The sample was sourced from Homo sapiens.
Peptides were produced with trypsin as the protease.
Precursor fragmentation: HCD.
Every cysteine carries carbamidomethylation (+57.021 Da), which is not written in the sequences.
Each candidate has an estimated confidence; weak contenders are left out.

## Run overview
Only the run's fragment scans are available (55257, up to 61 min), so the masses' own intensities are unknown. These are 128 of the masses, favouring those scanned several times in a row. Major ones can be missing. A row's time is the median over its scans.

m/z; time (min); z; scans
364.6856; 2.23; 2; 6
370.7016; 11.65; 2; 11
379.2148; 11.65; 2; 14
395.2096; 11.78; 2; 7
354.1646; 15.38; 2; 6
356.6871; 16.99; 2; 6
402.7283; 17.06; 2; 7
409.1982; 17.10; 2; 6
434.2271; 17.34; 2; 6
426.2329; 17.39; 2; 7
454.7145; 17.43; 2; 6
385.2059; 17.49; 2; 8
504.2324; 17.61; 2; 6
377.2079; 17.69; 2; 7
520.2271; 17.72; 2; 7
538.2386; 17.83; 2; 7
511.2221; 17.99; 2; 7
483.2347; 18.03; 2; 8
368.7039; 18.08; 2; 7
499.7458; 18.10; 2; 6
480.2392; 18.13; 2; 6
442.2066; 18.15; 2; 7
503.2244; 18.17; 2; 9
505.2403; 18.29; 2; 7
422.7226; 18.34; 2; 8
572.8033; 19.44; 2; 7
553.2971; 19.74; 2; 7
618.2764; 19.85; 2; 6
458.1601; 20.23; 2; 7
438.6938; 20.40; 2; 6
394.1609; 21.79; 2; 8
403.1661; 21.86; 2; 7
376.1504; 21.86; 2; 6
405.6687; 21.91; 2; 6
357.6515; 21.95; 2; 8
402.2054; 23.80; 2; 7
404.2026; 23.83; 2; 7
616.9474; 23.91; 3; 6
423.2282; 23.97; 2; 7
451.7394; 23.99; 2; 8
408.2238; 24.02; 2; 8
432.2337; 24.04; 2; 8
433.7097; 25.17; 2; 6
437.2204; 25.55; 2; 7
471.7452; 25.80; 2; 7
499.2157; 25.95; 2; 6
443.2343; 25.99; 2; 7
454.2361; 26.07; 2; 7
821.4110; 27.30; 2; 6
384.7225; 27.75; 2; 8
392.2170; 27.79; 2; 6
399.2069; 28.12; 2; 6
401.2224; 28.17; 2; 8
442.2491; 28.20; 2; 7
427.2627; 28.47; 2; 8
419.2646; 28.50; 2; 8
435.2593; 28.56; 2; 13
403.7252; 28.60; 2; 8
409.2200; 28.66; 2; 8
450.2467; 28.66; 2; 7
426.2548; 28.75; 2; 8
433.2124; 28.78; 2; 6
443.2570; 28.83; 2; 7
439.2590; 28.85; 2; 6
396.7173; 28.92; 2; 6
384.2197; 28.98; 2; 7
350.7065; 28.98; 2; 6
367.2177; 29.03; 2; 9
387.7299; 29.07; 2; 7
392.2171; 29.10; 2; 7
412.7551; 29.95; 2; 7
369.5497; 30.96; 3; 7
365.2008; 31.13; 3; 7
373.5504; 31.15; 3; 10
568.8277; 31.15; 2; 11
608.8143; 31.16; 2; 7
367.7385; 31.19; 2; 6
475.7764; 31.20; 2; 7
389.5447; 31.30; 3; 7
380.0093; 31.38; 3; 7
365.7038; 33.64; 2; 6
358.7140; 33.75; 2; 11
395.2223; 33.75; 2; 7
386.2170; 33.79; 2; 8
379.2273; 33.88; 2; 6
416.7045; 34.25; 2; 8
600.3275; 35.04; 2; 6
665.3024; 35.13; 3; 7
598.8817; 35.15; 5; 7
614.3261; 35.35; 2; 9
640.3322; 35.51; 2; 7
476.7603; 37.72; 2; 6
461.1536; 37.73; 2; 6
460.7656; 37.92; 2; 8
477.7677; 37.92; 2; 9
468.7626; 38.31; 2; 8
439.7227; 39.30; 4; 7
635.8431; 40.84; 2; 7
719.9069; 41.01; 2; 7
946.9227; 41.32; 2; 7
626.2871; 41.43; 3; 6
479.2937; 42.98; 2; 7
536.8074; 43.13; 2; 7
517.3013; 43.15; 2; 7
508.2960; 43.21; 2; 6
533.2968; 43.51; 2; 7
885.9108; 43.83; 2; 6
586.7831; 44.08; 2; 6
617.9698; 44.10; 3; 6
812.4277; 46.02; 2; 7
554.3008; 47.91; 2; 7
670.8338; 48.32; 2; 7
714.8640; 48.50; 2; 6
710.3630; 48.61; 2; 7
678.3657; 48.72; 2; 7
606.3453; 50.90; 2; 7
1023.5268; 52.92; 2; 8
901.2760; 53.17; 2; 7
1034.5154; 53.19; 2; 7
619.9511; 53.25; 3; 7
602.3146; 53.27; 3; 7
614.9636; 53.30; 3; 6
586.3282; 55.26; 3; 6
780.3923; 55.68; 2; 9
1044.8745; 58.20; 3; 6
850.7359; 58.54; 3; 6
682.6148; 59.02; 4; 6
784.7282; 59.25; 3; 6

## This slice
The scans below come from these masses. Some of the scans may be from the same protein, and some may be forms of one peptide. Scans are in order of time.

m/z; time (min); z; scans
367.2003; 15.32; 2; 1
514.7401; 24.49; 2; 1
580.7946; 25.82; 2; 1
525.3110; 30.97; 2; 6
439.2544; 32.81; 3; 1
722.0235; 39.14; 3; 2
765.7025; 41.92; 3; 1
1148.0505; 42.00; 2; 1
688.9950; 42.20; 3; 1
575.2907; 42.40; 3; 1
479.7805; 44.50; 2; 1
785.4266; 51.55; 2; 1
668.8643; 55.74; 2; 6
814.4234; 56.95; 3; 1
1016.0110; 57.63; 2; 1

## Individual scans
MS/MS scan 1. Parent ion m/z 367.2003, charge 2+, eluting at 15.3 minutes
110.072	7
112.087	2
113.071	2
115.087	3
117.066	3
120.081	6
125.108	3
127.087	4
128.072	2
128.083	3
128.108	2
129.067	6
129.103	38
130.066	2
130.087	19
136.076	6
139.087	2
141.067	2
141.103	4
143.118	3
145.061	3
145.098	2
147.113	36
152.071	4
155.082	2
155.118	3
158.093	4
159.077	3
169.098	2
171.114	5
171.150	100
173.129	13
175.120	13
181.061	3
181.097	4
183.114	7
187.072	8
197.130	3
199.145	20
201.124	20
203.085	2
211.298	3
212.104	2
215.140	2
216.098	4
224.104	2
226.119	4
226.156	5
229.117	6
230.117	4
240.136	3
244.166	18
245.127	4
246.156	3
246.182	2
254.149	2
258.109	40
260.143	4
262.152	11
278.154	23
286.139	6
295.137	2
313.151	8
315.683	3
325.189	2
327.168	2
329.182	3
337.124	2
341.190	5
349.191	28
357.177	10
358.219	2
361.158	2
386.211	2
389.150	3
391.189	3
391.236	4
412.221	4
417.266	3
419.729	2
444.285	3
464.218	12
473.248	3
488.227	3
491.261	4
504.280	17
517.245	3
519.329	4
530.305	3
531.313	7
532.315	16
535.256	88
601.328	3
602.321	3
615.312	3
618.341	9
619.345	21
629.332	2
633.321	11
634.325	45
Fragment ions: y1 147.113, y2 278.154, y3 349.191, y4 464.218, y5 535.256, y6 634.325, b2 199.145, y1-H2O 129.103, y1-NH3 130.087, y2-H2O 260.143, y5-H2O 517.245, a2 171.150, int. VA-CO 143.118, int. AD-CO 159.077, int. VA 171.114, int. AD 187.072, int. AM 203.085, int. ADA 258.109, int. VAD 286.139, int. VADA 357.177, int. ADAM 389.150
Sequences that fit: {"VVADAMK": "95%"}
From: Unconventional myosin-Id (MYO1D, O94832)

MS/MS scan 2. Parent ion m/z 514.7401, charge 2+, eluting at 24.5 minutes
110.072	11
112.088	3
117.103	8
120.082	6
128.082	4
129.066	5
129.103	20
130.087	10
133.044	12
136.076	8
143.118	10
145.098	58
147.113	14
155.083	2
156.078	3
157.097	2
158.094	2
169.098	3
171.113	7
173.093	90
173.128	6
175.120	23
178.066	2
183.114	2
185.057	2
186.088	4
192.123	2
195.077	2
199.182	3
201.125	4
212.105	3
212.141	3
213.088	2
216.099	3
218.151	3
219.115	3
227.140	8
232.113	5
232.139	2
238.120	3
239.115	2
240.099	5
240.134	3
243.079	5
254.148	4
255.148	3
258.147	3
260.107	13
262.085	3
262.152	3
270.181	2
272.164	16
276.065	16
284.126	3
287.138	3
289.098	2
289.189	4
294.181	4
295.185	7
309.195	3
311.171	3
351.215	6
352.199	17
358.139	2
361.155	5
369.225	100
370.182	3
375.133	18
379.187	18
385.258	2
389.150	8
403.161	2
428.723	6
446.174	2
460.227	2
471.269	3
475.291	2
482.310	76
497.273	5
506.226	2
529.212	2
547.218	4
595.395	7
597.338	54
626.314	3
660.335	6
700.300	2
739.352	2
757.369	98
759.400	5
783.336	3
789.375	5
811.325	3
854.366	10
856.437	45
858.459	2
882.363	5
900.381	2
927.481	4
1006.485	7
Fragment ions: nothing assigned
Sequences that fit: not identified

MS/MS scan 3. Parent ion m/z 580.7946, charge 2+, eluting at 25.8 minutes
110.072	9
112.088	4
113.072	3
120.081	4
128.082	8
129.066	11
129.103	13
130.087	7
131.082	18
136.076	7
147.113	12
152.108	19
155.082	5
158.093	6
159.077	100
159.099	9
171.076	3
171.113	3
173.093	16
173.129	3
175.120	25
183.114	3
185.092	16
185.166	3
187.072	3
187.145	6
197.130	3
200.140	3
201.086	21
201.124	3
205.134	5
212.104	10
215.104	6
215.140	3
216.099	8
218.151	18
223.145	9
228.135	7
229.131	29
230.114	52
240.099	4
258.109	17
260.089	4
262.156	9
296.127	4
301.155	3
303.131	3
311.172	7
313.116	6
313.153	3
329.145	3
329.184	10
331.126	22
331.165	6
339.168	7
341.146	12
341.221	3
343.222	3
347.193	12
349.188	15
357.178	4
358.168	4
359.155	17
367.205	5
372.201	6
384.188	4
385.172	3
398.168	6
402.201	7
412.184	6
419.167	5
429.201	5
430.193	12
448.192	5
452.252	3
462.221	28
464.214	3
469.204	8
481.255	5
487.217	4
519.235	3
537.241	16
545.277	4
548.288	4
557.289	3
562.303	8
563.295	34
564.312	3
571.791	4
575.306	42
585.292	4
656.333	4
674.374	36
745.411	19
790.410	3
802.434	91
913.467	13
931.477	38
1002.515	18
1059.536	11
Fragment ions: y1 147.113, y2 218.151, y3 347.193, y4 462.221, y5 575.306, y6 674.374, y7 745.411, y8 802.434, y9 931.477, y10 1002.515, y11 1059.536, b2 159.077, b3 230.114, b4 359.155, b6 487.217, y1-H2O 129.103, y1-NH3 130.087, y2-H2O 200.140, y2-NH3 201.124, y3-H2O 329.184, y5-H2O 557.289, y9-H2O 913.467, b3-H2O 212.104, b4-H2O 341.146, b5-H2O 398.168, b6-H2O 469.204, a2 131.082, a4 331.165, precursor-H2O++ 571.791, int. GA 129.066, int. AV 171.113, int. AE-CO 173.093, int. EG 187.072, int. AE 201.086, int. GAV 228.135, int. GAE-H2O 240.099, int. GAE 258.109, int. AEGA 329.145, int. GAVL 341.221, int. EGAV 357.178, int. LDEA 429.201
Sequences that fit: {"TGAEGAVLDEAK": "99%"}
From: Kinesin-1 heavy chain (KIF5B, P33176) (or a close relative)

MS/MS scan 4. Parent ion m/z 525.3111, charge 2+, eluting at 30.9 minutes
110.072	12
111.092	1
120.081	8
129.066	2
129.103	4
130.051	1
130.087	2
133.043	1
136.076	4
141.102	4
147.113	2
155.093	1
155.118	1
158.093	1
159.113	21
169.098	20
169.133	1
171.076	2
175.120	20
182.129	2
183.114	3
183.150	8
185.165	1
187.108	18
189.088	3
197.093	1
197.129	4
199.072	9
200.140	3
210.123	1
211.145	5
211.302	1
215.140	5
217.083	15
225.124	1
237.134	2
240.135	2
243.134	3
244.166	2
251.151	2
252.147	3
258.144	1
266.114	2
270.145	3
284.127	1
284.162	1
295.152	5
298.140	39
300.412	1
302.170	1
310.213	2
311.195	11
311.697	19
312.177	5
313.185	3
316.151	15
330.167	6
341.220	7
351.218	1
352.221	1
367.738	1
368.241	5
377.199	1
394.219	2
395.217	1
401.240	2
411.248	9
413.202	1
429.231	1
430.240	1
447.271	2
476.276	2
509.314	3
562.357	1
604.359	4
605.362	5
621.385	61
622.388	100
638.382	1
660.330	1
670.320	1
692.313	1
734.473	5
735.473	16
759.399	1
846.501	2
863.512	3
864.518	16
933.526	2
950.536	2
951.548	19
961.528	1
Fragment ions: y1 175.120, y2 312.177, y3 411.248, y5 621.385, y5++ 311.195, y6 734.473, y6++ 367.738, y7 863.512, y8 950.536, b2 187.108, b3 316.151, b4 429.231, y1-NH3 158.093, y2-NH3 295.152, y3-NH3 394.219, y5-NH3 604.359, y8-NH3 933.526, b2-H2O 169.098, b3-H2O 298.140, a2 159.113, a4 401.240, int. LP-CO 183.150, int. SE-CO 189.088, int. SE-H2O 199.072, int. LP 211.145, int. EL-CO 215.140, int. SE 217.083, int. EL-H2O 225.124, int. VH 237.134, int. EL 243.134, int. PIV 310.213, int. SEL 330.167, int. PIVH 447.271, imm H 110.072
Sequences that fit: {"VSELPIVHR": "99%"}

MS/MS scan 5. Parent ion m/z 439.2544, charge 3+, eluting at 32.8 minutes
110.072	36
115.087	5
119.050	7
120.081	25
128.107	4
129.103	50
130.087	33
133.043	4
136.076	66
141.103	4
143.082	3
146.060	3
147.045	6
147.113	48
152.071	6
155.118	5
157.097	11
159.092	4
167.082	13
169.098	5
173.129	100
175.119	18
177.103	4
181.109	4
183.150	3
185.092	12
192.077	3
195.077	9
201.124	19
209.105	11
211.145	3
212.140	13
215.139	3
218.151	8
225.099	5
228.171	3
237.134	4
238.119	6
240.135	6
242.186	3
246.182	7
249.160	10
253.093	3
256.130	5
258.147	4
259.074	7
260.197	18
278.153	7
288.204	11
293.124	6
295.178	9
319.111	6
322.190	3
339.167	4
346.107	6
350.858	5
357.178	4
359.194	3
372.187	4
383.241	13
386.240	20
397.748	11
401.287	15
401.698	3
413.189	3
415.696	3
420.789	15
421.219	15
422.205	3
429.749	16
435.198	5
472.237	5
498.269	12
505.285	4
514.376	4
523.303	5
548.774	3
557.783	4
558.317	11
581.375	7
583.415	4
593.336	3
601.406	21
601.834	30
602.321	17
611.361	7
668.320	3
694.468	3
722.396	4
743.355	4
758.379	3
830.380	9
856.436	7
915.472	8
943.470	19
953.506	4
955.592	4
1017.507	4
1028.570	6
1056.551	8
Fragment ions: y1 147.113, y2 260.197, y5 583.415, y7++ 420.789, y8 955.592, y9++ 558.317, y10++ 601.834, b2 201.124, b7 830.380, b7++ 415.696, b8 943.470, b8++ 472.237, b9 1056.551, y1-H2O 129.103, y1-NH3 130.087, y2-H2O 242.186, a2 173.129, a8 915.472, imm C(cam) 133.043
Sequences that fit: {"LSCDTRPLILK": "99%"}
From: Focadhesin (FOCAD, Q5VW36)

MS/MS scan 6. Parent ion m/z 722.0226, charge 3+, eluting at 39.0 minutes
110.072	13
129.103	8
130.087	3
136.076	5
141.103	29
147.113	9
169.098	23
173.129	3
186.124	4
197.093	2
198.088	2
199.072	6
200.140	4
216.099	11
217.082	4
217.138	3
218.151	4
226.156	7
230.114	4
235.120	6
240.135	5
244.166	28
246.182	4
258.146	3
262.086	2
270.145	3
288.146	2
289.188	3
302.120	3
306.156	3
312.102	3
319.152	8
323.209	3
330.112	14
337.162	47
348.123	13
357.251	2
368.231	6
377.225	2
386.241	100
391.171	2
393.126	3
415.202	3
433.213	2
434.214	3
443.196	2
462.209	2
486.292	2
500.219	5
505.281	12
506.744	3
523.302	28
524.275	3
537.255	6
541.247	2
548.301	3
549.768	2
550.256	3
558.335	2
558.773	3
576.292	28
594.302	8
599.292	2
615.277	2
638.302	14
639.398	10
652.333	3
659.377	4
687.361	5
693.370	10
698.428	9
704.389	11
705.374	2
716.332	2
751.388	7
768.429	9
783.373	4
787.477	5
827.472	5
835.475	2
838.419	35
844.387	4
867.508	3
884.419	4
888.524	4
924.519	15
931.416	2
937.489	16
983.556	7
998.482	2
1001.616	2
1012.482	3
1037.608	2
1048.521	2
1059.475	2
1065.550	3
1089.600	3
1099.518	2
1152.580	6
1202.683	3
Fragment ions: y1 147.113, y2 246.182, y3 377.225, y4 537.255, y5 638.302, y6 751.388, y7 838.419, y8 937.489, y9 1065.550, y10 1152.580, y17++ 998.482, b2 169.098, b6 652.333, b7 783.373, b8 884.419, b9 1012.482, b9++ 506.744, b10 1099.518, b10++ 550.256, y1-H2O 129.103, y1-NH3 130.087, y9-NH3 1048.521, y9-H2O++ 524.275, b5-H2O 505.281, a2 141.103, int. PPK 323.209, int. TCM 393.126, int. PKEEMT 716.332
Sequences that fit: {"APPKEEMTQSQVSITCMVK": "99%"}

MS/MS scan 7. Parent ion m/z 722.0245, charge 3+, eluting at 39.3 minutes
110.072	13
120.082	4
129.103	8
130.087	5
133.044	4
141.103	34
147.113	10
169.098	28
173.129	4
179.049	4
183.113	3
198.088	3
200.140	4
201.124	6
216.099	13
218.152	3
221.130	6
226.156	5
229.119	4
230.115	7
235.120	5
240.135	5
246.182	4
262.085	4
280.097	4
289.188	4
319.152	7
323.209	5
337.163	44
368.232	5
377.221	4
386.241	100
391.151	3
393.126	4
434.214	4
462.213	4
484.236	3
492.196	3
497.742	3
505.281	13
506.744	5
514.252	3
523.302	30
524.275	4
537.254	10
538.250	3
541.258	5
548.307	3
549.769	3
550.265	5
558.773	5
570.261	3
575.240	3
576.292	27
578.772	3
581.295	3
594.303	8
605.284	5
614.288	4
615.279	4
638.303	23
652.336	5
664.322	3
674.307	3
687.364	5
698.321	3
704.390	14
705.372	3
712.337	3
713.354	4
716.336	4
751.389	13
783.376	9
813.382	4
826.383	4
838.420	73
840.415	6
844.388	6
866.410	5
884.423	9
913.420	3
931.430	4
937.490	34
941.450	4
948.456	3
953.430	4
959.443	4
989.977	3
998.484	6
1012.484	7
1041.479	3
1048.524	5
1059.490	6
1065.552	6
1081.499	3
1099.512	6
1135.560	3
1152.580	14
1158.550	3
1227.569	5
Same precursor as scan 6 and at about the same time. Recurring here: that scan's y4, y5, y6, y7, y8, y9, y10 and y17++.
Fragment ions: y1 147.113, y2 246.182, y3 377.221, y4 537.254, y5 638.303, y6 751.389, y7 838.420, y8 937.490, y9 1065.552, y10 1152.580, y17++ 998.484, b2 169.098, b6 652.336, b7 783.376, b8 884.423, b9 1012.484, b9++ 506.744, b10 1099.512, b10++ 550.265, b11 1227.569, b11++ 614.288, y1-H2O 129.103, y1-NH3 130.087, y9-NH3 1048.524, y9-H2O++ 524.275, y10-NH3 1135.560, y16-NH3++ 941.450, y17-NH3++ 989.977, b5-H2O 505.281, b8-H2O 866.410, b9-H2O++ 497.742, b10-H2O 1081.499, b10-H2O++ 541.258, b11-H2O++ 605.284, a2 141.103, int. SI-CO 173.129, int. SI-H2O 183.113, int. QS-H2O 198.088, int. SI 201.124, int. QS 216.099, int. PK 226.156, int. TQ 230.115, int. TC 262.085, int. PPK 323.209, int. CMV 391.151, int. TCM 393.126, int. TCMV 492.196, int. PPKEE 581.295, int. PKEEM 615.279, int. PPKEEM 712.337, int. PKEEMT 716.336, imm C(cam) 133.044
Sequences that fit: {"APPKEEMTQSQVSITCMVK": "99%"}

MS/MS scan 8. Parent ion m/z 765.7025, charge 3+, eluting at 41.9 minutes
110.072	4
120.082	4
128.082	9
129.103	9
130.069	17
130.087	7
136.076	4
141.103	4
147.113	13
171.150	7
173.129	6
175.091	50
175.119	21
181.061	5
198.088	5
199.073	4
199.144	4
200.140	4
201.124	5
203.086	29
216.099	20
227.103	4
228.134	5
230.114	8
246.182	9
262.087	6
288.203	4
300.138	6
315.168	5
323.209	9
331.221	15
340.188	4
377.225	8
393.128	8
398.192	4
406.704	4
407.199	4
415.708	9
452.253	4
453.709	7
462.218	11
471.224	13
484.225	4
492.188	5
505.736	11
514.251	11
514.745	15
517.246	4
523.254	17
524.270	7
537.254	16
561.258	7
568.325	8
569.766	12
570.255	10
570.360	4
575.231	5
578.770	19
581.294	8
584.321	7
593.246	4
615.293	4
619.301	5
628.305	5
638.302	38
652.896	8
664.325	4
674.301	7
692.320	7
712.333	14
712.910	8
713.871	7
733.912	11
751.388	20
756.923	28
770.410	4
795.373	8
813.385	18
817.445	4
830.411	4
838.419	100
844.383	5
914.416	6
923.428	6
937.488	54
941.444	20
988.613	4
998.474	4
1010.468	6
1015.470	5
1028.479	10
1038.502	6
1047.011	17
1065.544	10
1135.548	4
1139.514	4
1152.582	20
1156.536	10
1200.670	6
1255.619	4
Relative to scan 7, the neutral mass is about 131.03 Da heavier. Shared peaks include that scan's y3, y4, y5, y6, y7, y8, y9 and y10. Moved by the same mass: that scan's b2 to 300.138 (b3 here), b7 to 914.416 (b8 here), b8 to 1015.470 (b9 here).
Fragment ions: y1 147.113, y2 246.182, y3 377.225, y4 537.254, y5 638.302, y6 751.388, y7 838.419, y8 937.488, y9 1065.544, y10 1152.582, y18++ 1047.011, b2 203.086, b3 300.138, b8 914.416, b9 1015.470, y1-H2O 129.103, y1-NH3 130.087, y9-H2O++ 524.270, y10-NH3 1135.548, y16-NH3++ 941.444, y18-NH3++ 1038.502, a2 175.091, int. SI-CO 173.129, int. QS-H2O 198.088, int. QV-CO 200.140, int. SI 201.124, int. QS 216.099, int. QV 228.134, int. TQ 230.114, int. TC 262.087, int. SQV 315.168, int. PPK 323.209, int. TCM 393.128, int. PPKE 452.253, int. PPKEE 581.294, int. PPKEEM 712.333
Sequences that fit: {"MAPPKEEMTQSQVSITCMVK": "99%"}

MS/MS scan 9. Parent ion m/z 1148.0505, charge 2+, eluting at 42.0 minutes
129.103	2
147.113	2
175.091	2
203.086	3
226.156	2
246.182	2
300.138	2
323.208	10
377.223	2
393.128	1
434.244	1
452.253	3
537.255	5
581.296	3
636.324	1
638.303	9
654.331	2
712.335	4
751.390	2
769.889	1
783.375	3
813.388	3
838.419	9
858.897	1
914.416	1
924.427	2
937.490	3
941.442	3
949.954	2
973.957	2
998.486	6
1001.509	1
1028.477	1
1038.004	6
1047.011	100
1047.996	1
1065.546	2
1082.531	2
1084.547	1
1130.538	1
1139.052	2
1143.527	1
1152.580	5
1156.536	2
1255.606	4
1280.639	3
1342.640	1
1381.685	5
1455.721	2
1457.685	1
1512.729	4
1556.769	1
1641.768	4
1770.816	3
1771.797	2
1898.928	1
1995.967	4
The same neutral mass as scan 8, in a different charge state and at about the same time. The peaks in common include scan 8's y4, y5, y6, y7, y8, y9, y10 and y18++.
Fragment ions: y1 147.113, y2 246.182, y3 377.223, y4 537.255, y5 638.303, y6 751.390, y7 838.419, y8 937.490, y9 1065.546, y10 1152.580, y11 1280.639, y12 1381.685, y13 1512.729, y14 1641.768, y15 1770.816, y16++ 949.954, y17 1995.967, y17++ 998.486, y18++ 1047.011, y19++ 1082.531, b2 203.086, b3 300.138, b6 654.331, b7 783.375, b8 914.416, b10 1143.527, b13 1457.685, y1-H2O 129.103, y16-NH3++ 941.442, y18-H2O++ 1038.004, b6-H2O 636.324, a2 175.091, precursor-H2O++ 1139.052, int. PK 226.156, int. PPK 323.208, int. TCM 393.128, int. PPKE 452.253, int. PPKEE 581.296, int. PPKEEM 712.335
Sequences that fit: {"MAPPKEEMTQSQVSITCMVK": "99%"}

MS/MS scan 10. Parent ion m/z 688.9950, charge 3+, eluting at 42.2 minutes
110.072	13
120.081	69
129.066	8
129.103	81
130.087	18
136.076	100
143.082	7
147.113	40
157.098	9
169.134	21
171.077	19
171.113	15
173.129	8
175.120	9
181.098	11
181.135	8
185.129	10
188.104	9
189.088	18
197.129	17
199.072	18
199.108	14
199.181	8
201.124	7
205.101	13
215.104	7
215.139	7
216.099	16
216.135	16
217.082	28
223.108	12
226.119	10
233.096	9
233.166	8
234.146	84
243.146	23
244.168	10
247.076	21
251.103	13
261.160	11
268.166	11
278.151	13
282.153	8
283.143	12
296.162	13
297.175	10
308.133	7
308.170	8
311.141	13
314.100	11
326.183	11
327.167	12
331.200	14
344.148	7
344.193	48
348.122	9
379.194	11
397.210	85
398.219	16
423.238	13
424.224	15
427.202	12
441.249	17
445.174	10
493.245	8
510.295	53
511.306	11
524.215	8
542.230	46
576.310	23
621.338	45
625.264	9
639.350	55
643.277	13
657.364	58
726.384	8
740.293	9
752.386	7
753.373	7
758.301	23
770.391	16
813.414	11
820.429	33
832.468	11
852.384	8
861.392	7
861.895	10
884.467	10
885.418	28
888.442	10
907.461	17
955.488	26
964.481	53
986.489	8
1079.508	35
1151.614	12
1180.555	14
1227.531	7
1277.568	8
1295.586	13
Fragment ions: y1 147.113, y2 234.146, y3 397.210, y3++ 199.108, y4 510.295, y5 657.364, y6 820.429, y7 907.461, y8 964.481, y9 1079.508, y10 1180.555, y11 1295.586, y15++ 861.392, b2 243.146, b3 344.193, b4 441.249, b6 639.350, b7 770.391, b8 885.418, y1-H2O 129.103, y1-NH3 130.087, y2-H2O 216.135, y11-H2O 1277.568, y15-H2O++ 852.384, b2-NH3 226.119, b3-H2O 326.183, b3-NH3 327.167, b4-H2O 423.238, b4-NH3 424.224, b6-H2O 621.338, b7-H2O 752.386, b12-H2O 1227.531, int. NT-CO 188.104, int. DT-CO 189.088, int. DT-H2O 199.072, int. TM-CO 205.101, int. NT 216.099, int. DT 217.082, int. SY-CO 223.108, int. TM 233.096, int. FL-CO 233.166, int. MD 247.076, int. SY 251.103, int. FL 261.160, int. TPP-H2O 278.151, int. YF-CO 283.143, int. TPP 296.162, int. YF 311.141, int. TMD 348.122, int. PPTM 427.202, int. PTMD 445.174, int. PPTMD 542.230, int. PPTMDT 643.277, imm F 120.081, imm Y 136.076, y15++ 13C 861.895
Sequences that fit: {"KNTPPTMDTDGSYFLYSK": "99%"}

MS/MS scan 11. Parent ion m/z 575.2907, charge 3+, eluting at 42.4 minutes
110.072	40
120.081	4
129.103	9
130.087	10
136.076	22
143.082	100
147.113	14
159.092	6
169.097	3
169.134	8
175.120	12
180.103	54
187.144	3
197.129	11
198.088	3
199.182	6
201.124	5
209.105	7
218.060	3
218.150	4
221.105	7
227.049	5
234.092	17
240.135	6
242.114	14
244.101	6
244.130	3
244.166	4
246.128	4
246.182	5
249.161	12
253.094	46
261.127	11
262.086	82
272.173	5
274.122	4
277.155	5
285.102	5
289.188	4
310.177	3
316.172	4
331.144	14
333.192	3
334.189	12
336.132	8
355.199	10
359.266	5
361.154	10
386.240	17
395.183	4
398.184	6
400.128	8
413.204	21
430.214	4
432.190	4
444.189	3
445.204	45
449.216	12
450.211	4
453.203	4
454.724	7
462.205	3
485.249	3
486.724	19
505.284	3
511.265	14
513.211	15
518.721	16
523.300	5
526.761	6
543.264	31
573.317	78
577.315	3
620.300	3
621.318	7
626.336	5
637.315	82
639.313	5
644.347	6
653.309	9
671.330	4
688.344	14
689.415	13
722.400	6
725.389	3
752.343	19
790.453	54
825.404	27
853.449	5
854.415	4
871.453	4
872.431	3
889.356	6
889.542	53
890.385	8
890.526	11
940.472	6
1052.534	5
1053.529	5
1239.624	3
Fragment ions: nothing assigned
Sequences that fit: no confident match

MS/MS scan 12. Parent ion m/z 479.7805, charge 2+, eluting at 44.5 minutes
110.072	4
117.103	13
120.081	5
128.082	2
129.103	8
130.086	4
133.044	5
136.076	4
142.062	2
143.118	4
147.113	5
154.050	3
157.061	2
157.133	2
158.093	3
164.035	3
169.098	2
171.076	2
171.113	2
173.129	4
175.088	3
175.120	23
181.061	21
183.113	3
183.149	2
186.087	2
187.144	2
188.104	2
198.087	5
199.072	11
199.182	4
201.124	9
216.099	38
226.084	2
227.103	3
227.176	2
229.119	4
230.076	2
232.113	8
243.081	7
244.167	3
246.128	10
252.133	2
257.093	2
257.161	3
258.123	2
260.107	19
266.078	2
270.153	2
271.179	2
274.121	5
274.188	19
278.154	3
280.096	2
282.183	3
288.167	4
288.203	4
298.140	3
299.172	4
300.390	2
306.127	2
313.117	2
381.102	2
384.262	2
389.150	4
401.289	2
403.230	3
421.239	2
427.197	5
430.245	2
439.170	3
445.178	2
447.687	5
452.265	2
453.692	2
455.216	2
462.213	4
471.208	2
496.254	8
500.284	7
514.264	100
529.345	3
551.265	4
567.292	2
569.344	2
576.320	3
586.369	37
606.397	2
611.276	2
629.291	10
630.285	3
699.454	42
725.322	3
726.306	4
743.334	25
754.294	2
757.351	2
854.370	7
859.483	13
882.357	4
Fragment ions: y1 175.120, y2 288.203, y3 401.289, y4 529.345, y5 586.369, y6 699.454, y7 859.483, y7++ 430.245, b2 260.107, y1-NH3 158.093, y2-NH3 271.179, y3-NH3 384.262, y5-NH3 569.344, a2 232.113, int. IGQ 299.172, imm C(cam) 133.044
Sequences that fit: {"VCIGQILR": "99%"}
From: Focadhesin (FOCAD, Q5VW36)

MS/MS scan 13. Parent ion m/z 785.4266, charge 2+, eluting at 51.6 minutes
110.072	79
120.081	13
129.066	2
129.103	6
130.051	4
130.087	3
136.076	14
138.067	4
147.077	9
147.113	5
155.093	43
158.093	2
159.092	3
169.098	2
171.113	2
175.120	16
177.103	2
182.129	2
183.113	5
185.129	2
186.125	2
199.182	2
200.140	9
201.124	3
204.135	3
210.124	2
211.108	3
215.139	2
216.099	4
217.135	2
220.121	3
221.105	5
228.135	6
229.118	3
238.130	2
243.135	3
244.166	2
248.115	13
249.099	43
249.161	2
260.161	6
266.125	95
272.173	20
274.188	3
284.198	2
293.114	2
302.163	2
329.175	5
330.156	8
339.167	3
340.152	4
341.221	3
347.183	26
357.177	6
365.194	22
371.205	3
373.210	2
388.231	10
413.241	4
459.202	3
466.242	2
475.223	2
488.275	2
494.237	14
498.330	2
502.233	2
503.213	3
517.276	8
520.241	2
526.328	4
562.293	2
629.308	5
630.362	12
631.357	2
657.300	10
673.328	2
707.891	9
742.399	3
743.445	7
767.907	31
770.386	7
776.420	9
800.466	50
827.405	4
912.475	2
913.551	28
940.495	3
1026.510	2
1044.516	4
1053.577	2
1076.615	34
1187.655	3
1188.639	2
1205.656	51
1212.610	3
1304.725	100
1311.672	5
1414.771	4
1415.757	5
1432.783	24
Fragment ions: y1 175.120, y2 274.188, y3 388.231, y4 517.276, y5 630.362, y6 743.445, y7 800.466, y8 913.551, y9 1076.615, y10 1205.656, y11 1304.725, y12 1432.783, b2 266.125, b3 365.194, b4 494.237, b5 657.300, b6 770.386, b7 827.405, b8 940.495, b9 1053.577, y1-NH3 158.093, y3-NH3 371.205, y10-H2O 1187.655, y10-NH3 1188.639, y12-H2O 1414.771, y12-NH3 1415.757, y12-H2O++ 707.891, b2-H2O 248.115, b2-NH3 249.099, b3-H2O 347.183, a2 238.130, a4 466.242, a5 629.308, precursor-H2O++ 776.420, int. LG 171.113, int. QV-CO 200.140, int. VE-CO 201.124, int. VE-H2O 211.108, int. LE-CO 215.139, int. QV 228.135, int. VE 229.118, int. LE 243.135, int. LGL 284.198, int. EY 293.114, int. QVE-H2O 339.167, int. QVE 357.177, int. GLLE 413.241, int. QVEY 520.241, imm H 110.072, imm Y 136.076
Sequences that fit: {"HQVEYLGLLENVR": "99%"}
From: Unconventional myosin-Id (MYO1D, O94832)

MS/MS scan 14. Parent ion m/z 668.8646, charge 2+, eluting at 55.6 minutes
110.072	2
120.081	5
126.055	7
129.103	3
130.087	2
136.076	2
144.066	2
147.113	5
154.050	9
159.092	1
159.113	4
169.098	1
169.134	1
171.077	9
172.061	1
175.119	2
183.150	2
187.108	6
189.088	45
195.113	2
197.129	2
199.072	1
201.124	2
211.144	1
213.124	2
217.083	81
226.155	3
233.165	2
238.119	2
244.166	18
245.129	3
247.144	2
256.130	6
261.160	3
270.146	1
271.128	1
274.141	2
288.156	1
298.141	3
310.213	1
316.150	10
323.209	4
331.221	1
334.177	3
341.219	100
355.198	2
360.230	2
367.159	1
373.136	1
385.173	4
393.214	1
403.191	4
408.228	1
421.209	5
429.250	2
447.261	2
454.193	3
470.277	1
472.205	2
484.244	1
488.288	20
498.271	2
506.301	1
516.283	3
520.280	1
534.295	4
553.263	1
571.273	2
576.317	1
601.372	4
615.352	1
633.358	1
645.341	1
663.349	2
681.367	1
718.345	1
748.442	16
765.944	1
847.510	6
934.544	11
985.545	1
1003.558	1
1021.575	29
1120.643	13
Fragment ions: y1 147.113, y2 244.166, y3 341.219, y4 488.288, y5 601.372, y6 748.442, y7 847.510, y8 934.544, y9 1021.575, y10 1120.643, b2 217.083, b3 316.150, y1-H2O 129.103, y1-NH3 130.087, y2-H2O 226.155, y3-H2O 323.209, y4-H2O 470.277, y9-H2O 1003.558, b2-H2O 199.072, b3-H2O 298.141, b4-H2O 385.173, b5-H2O 472.205, b6-H2O 571.273, b7-H2O 718.345, a2 189.088, a3 288.156, int. VS-CO 159.113, int. VS-H2O 169.098, int. VS 187.108, int. PP 195.113, int. FI-CO 233.165, int. FP 245.129, int. VF 247.144, int. VSS-H2O 256.130, int. FI 261.160, int. VSS 274.141, int. SVF 334.177, int. VFI 360.230, int. FIF 408.228, int. SSVF 421.209, int. SVFI 447.261, imm F 120.081
Sequences that fit: {"SEVSSVFIFPPK": "99%"}

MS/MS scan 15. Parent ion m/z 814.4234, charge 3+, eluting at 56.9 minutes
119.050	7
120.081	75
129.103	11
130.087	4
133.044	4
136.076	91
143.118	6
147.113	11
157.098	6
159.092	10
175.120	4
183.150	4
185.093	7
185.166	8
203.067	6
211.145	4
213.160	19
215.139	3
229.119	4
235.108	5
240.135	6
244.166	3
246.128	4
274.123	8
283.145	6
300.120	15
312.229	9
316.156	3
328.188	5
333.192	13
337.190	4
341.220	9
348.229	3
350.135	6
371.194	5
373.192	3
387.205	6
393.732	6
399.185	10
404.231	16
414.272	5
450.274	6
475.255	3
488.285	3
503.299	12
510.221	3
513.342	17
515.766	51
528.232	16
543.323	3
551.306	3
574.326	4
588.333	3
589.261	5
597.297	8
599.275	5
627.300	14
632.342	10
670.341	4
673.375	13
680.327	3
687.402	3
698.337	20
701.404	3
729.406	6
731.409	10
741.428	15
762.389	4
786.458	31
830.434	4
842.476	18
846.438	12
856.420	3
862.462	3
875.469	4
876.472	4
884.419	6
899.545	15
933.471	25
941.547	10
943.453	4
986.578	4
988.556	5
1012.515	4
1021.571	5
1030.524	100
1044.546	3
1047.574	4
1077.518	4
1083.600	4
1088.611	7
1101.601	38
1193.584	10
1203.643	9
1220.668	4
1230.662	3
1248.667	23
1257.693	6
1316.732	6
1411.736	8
Fragment ions: y1 147.113, y2 333.192, y3 404.231, y4 503.299, y5 632.342, y6 731.409, y7 846.438, y8 933.471, y9 1030.524, y9++ 515.766, y10 1193.584, y10++ 597.297, b4 414.272, b5 513.342, b6 673.375, b6++ 337.190, b7 786.458, b7++ 393.732, b8 899.545, b8++ 450.274, b9 986.578, b10 1101.601, b10++ 551.306, b11 1248.667, b12 1411.736, y1-H2O 129.103, y1-NH3 130.087, y3-NH3 387.205, y9-H2O 1012.515, b6-H2O++ 328.188, b10-H2O 1083.600, b11-H2O 1230.662, a11 1220.668, int. PS-CO 157.098, int. PS 185.093, int. LV-CO 185.166, int. SD 203.067, int. LV 213.160, int. TL 215.139, int. VE 229.119, int. CL-CO 246.128, int. CL 274.123, int. PSD 300.120, int. SDF 350.135, int. LVC 373.192, int. PSDVE 528.232, int. PSDVEV 627.300, imm F 120.081, imm C(cam) 133.044, imm Y 136.076, imm W 159.092
Sequences that fit: {"KATLVCLISDFYPSDVEVAWK": "99%"}

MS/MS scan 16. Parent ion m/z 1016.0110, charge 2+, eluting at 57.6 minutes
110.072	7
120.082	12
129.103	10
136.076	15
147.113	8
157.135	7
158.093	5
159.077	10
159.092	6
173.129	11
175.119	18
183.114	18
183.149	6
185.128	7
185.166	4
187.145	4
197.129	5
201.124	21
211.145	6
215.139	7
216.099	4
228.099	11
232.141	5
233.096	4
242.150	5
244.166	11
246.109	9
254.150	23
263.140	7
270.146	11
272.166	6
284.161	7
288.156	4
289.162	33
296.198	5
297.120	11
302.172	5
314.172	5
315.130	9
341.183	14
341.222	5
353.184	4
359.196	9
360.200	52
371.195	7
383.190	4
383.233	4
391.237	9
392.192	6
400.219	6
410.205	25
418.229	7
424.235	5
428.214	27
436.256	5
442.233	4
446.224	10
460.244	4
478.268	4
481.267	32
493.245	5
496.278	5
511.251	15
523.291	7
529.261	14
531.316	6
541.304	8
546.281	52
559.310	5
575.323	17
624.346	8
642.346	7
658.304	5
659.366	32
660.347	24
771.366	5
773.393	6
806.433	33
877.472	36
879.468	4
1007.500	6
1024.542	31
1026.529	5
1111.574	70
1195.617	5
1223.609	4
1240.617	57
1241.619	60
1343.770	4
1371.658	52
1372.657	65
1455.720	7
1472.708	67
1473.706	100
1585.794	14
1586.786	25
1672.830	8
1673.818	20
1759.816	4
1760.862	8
Fragment ions: y1 175.119, y2 232.141, y3 289.162, y4 360.200, y5 546.281, y6 659.366, y7 806.433, y8 877.472, y9 1024.542, y10 1111.574, y11 1240.617, y12 1371.658, y13 1472.708, y14 1585.794, y15 1672.830, b2 201.124, b3 272.166, b4 359.196, b5 446.224, b6 559.310, b13 1372.657, y1-NH3 158.093, y5-NH3 529.261, b2-H2O 183.114, b3-H2O 254.150, b4-H2O 341.183, b5-H2O 428.214, b6-H2O 541.304, b7-H2O 642.346, b8-H2O 773.393, a2 173.129, a3 244.166, a5 418.229, a6 531.316, precursor-NH3++ 1007.500, int. SA 159.077, int. LT-CO 187.145, int. LT-H2O 197.129, int. LT 215.139, int. SAS-H2O 228.099, int. TM 233.096, int. SAS 246.109, int. SSL-H2O 270.146, int. SLT-H2O 284.161, int. SSL 288.156, int. SLT 302.172, imm F 120.082, imm W 159.092, y11 13C 1241.619, y13 13C 1473.706, y14 13C 1586.786
Sequences that fit: {"LSASSLTMESFAFLWAGGR": "99%"}
From: Heterogeneous nuclear ribonucleoprotein U (HNRNPU, Q00839)

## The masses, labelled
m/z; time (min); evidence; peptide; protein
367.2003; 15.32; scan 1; VVADAMK; MYO1D
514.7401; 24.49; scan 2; unlabelled; -
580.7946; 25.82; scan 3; TGAEGAVLDEAK; KIF5B (or a close relative)
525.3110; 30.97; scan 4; VSELPIVHR; -
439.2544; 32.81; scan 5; LSCDTRPLILK; FOCAD
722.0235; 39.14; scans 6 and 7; APPKEEMTQSQVSITCMVK; -
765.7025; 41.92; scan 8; MAPPKEEMTQSQVSITCMVK; -
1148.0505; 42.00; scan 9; MAPPKEEMTQSQVSITCMVK; -
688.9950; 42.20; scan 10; KNTPPTMDTDGSYFLYSK; -
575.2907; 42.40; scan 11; unlabelled; -
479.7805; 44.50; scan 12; VCIGQILR; FOCAD
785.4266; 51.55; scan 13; HQVEYLGLLENVR; MYO1D
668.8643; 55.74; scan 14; SEVSSVFIFPPK; -
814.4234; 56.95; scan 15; KATLVCLISDFYPSDVEVAWK; -
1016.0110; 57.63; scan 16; LSASSLTMESFAFLWAGGR; HNRNPU

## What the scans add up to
- Scans 1 and 13: 2 peptides of Unconventional myosin-Id (MYO1D, O94832). These scans cover residues 249-255 and 608-620 of its 1006 residues.
- Scans 5 and 12: 2 peptides of Focadhesin (FOCAD, Q5VW36). These scans cover residues 521-528 and 655-665 of its 1801 residues.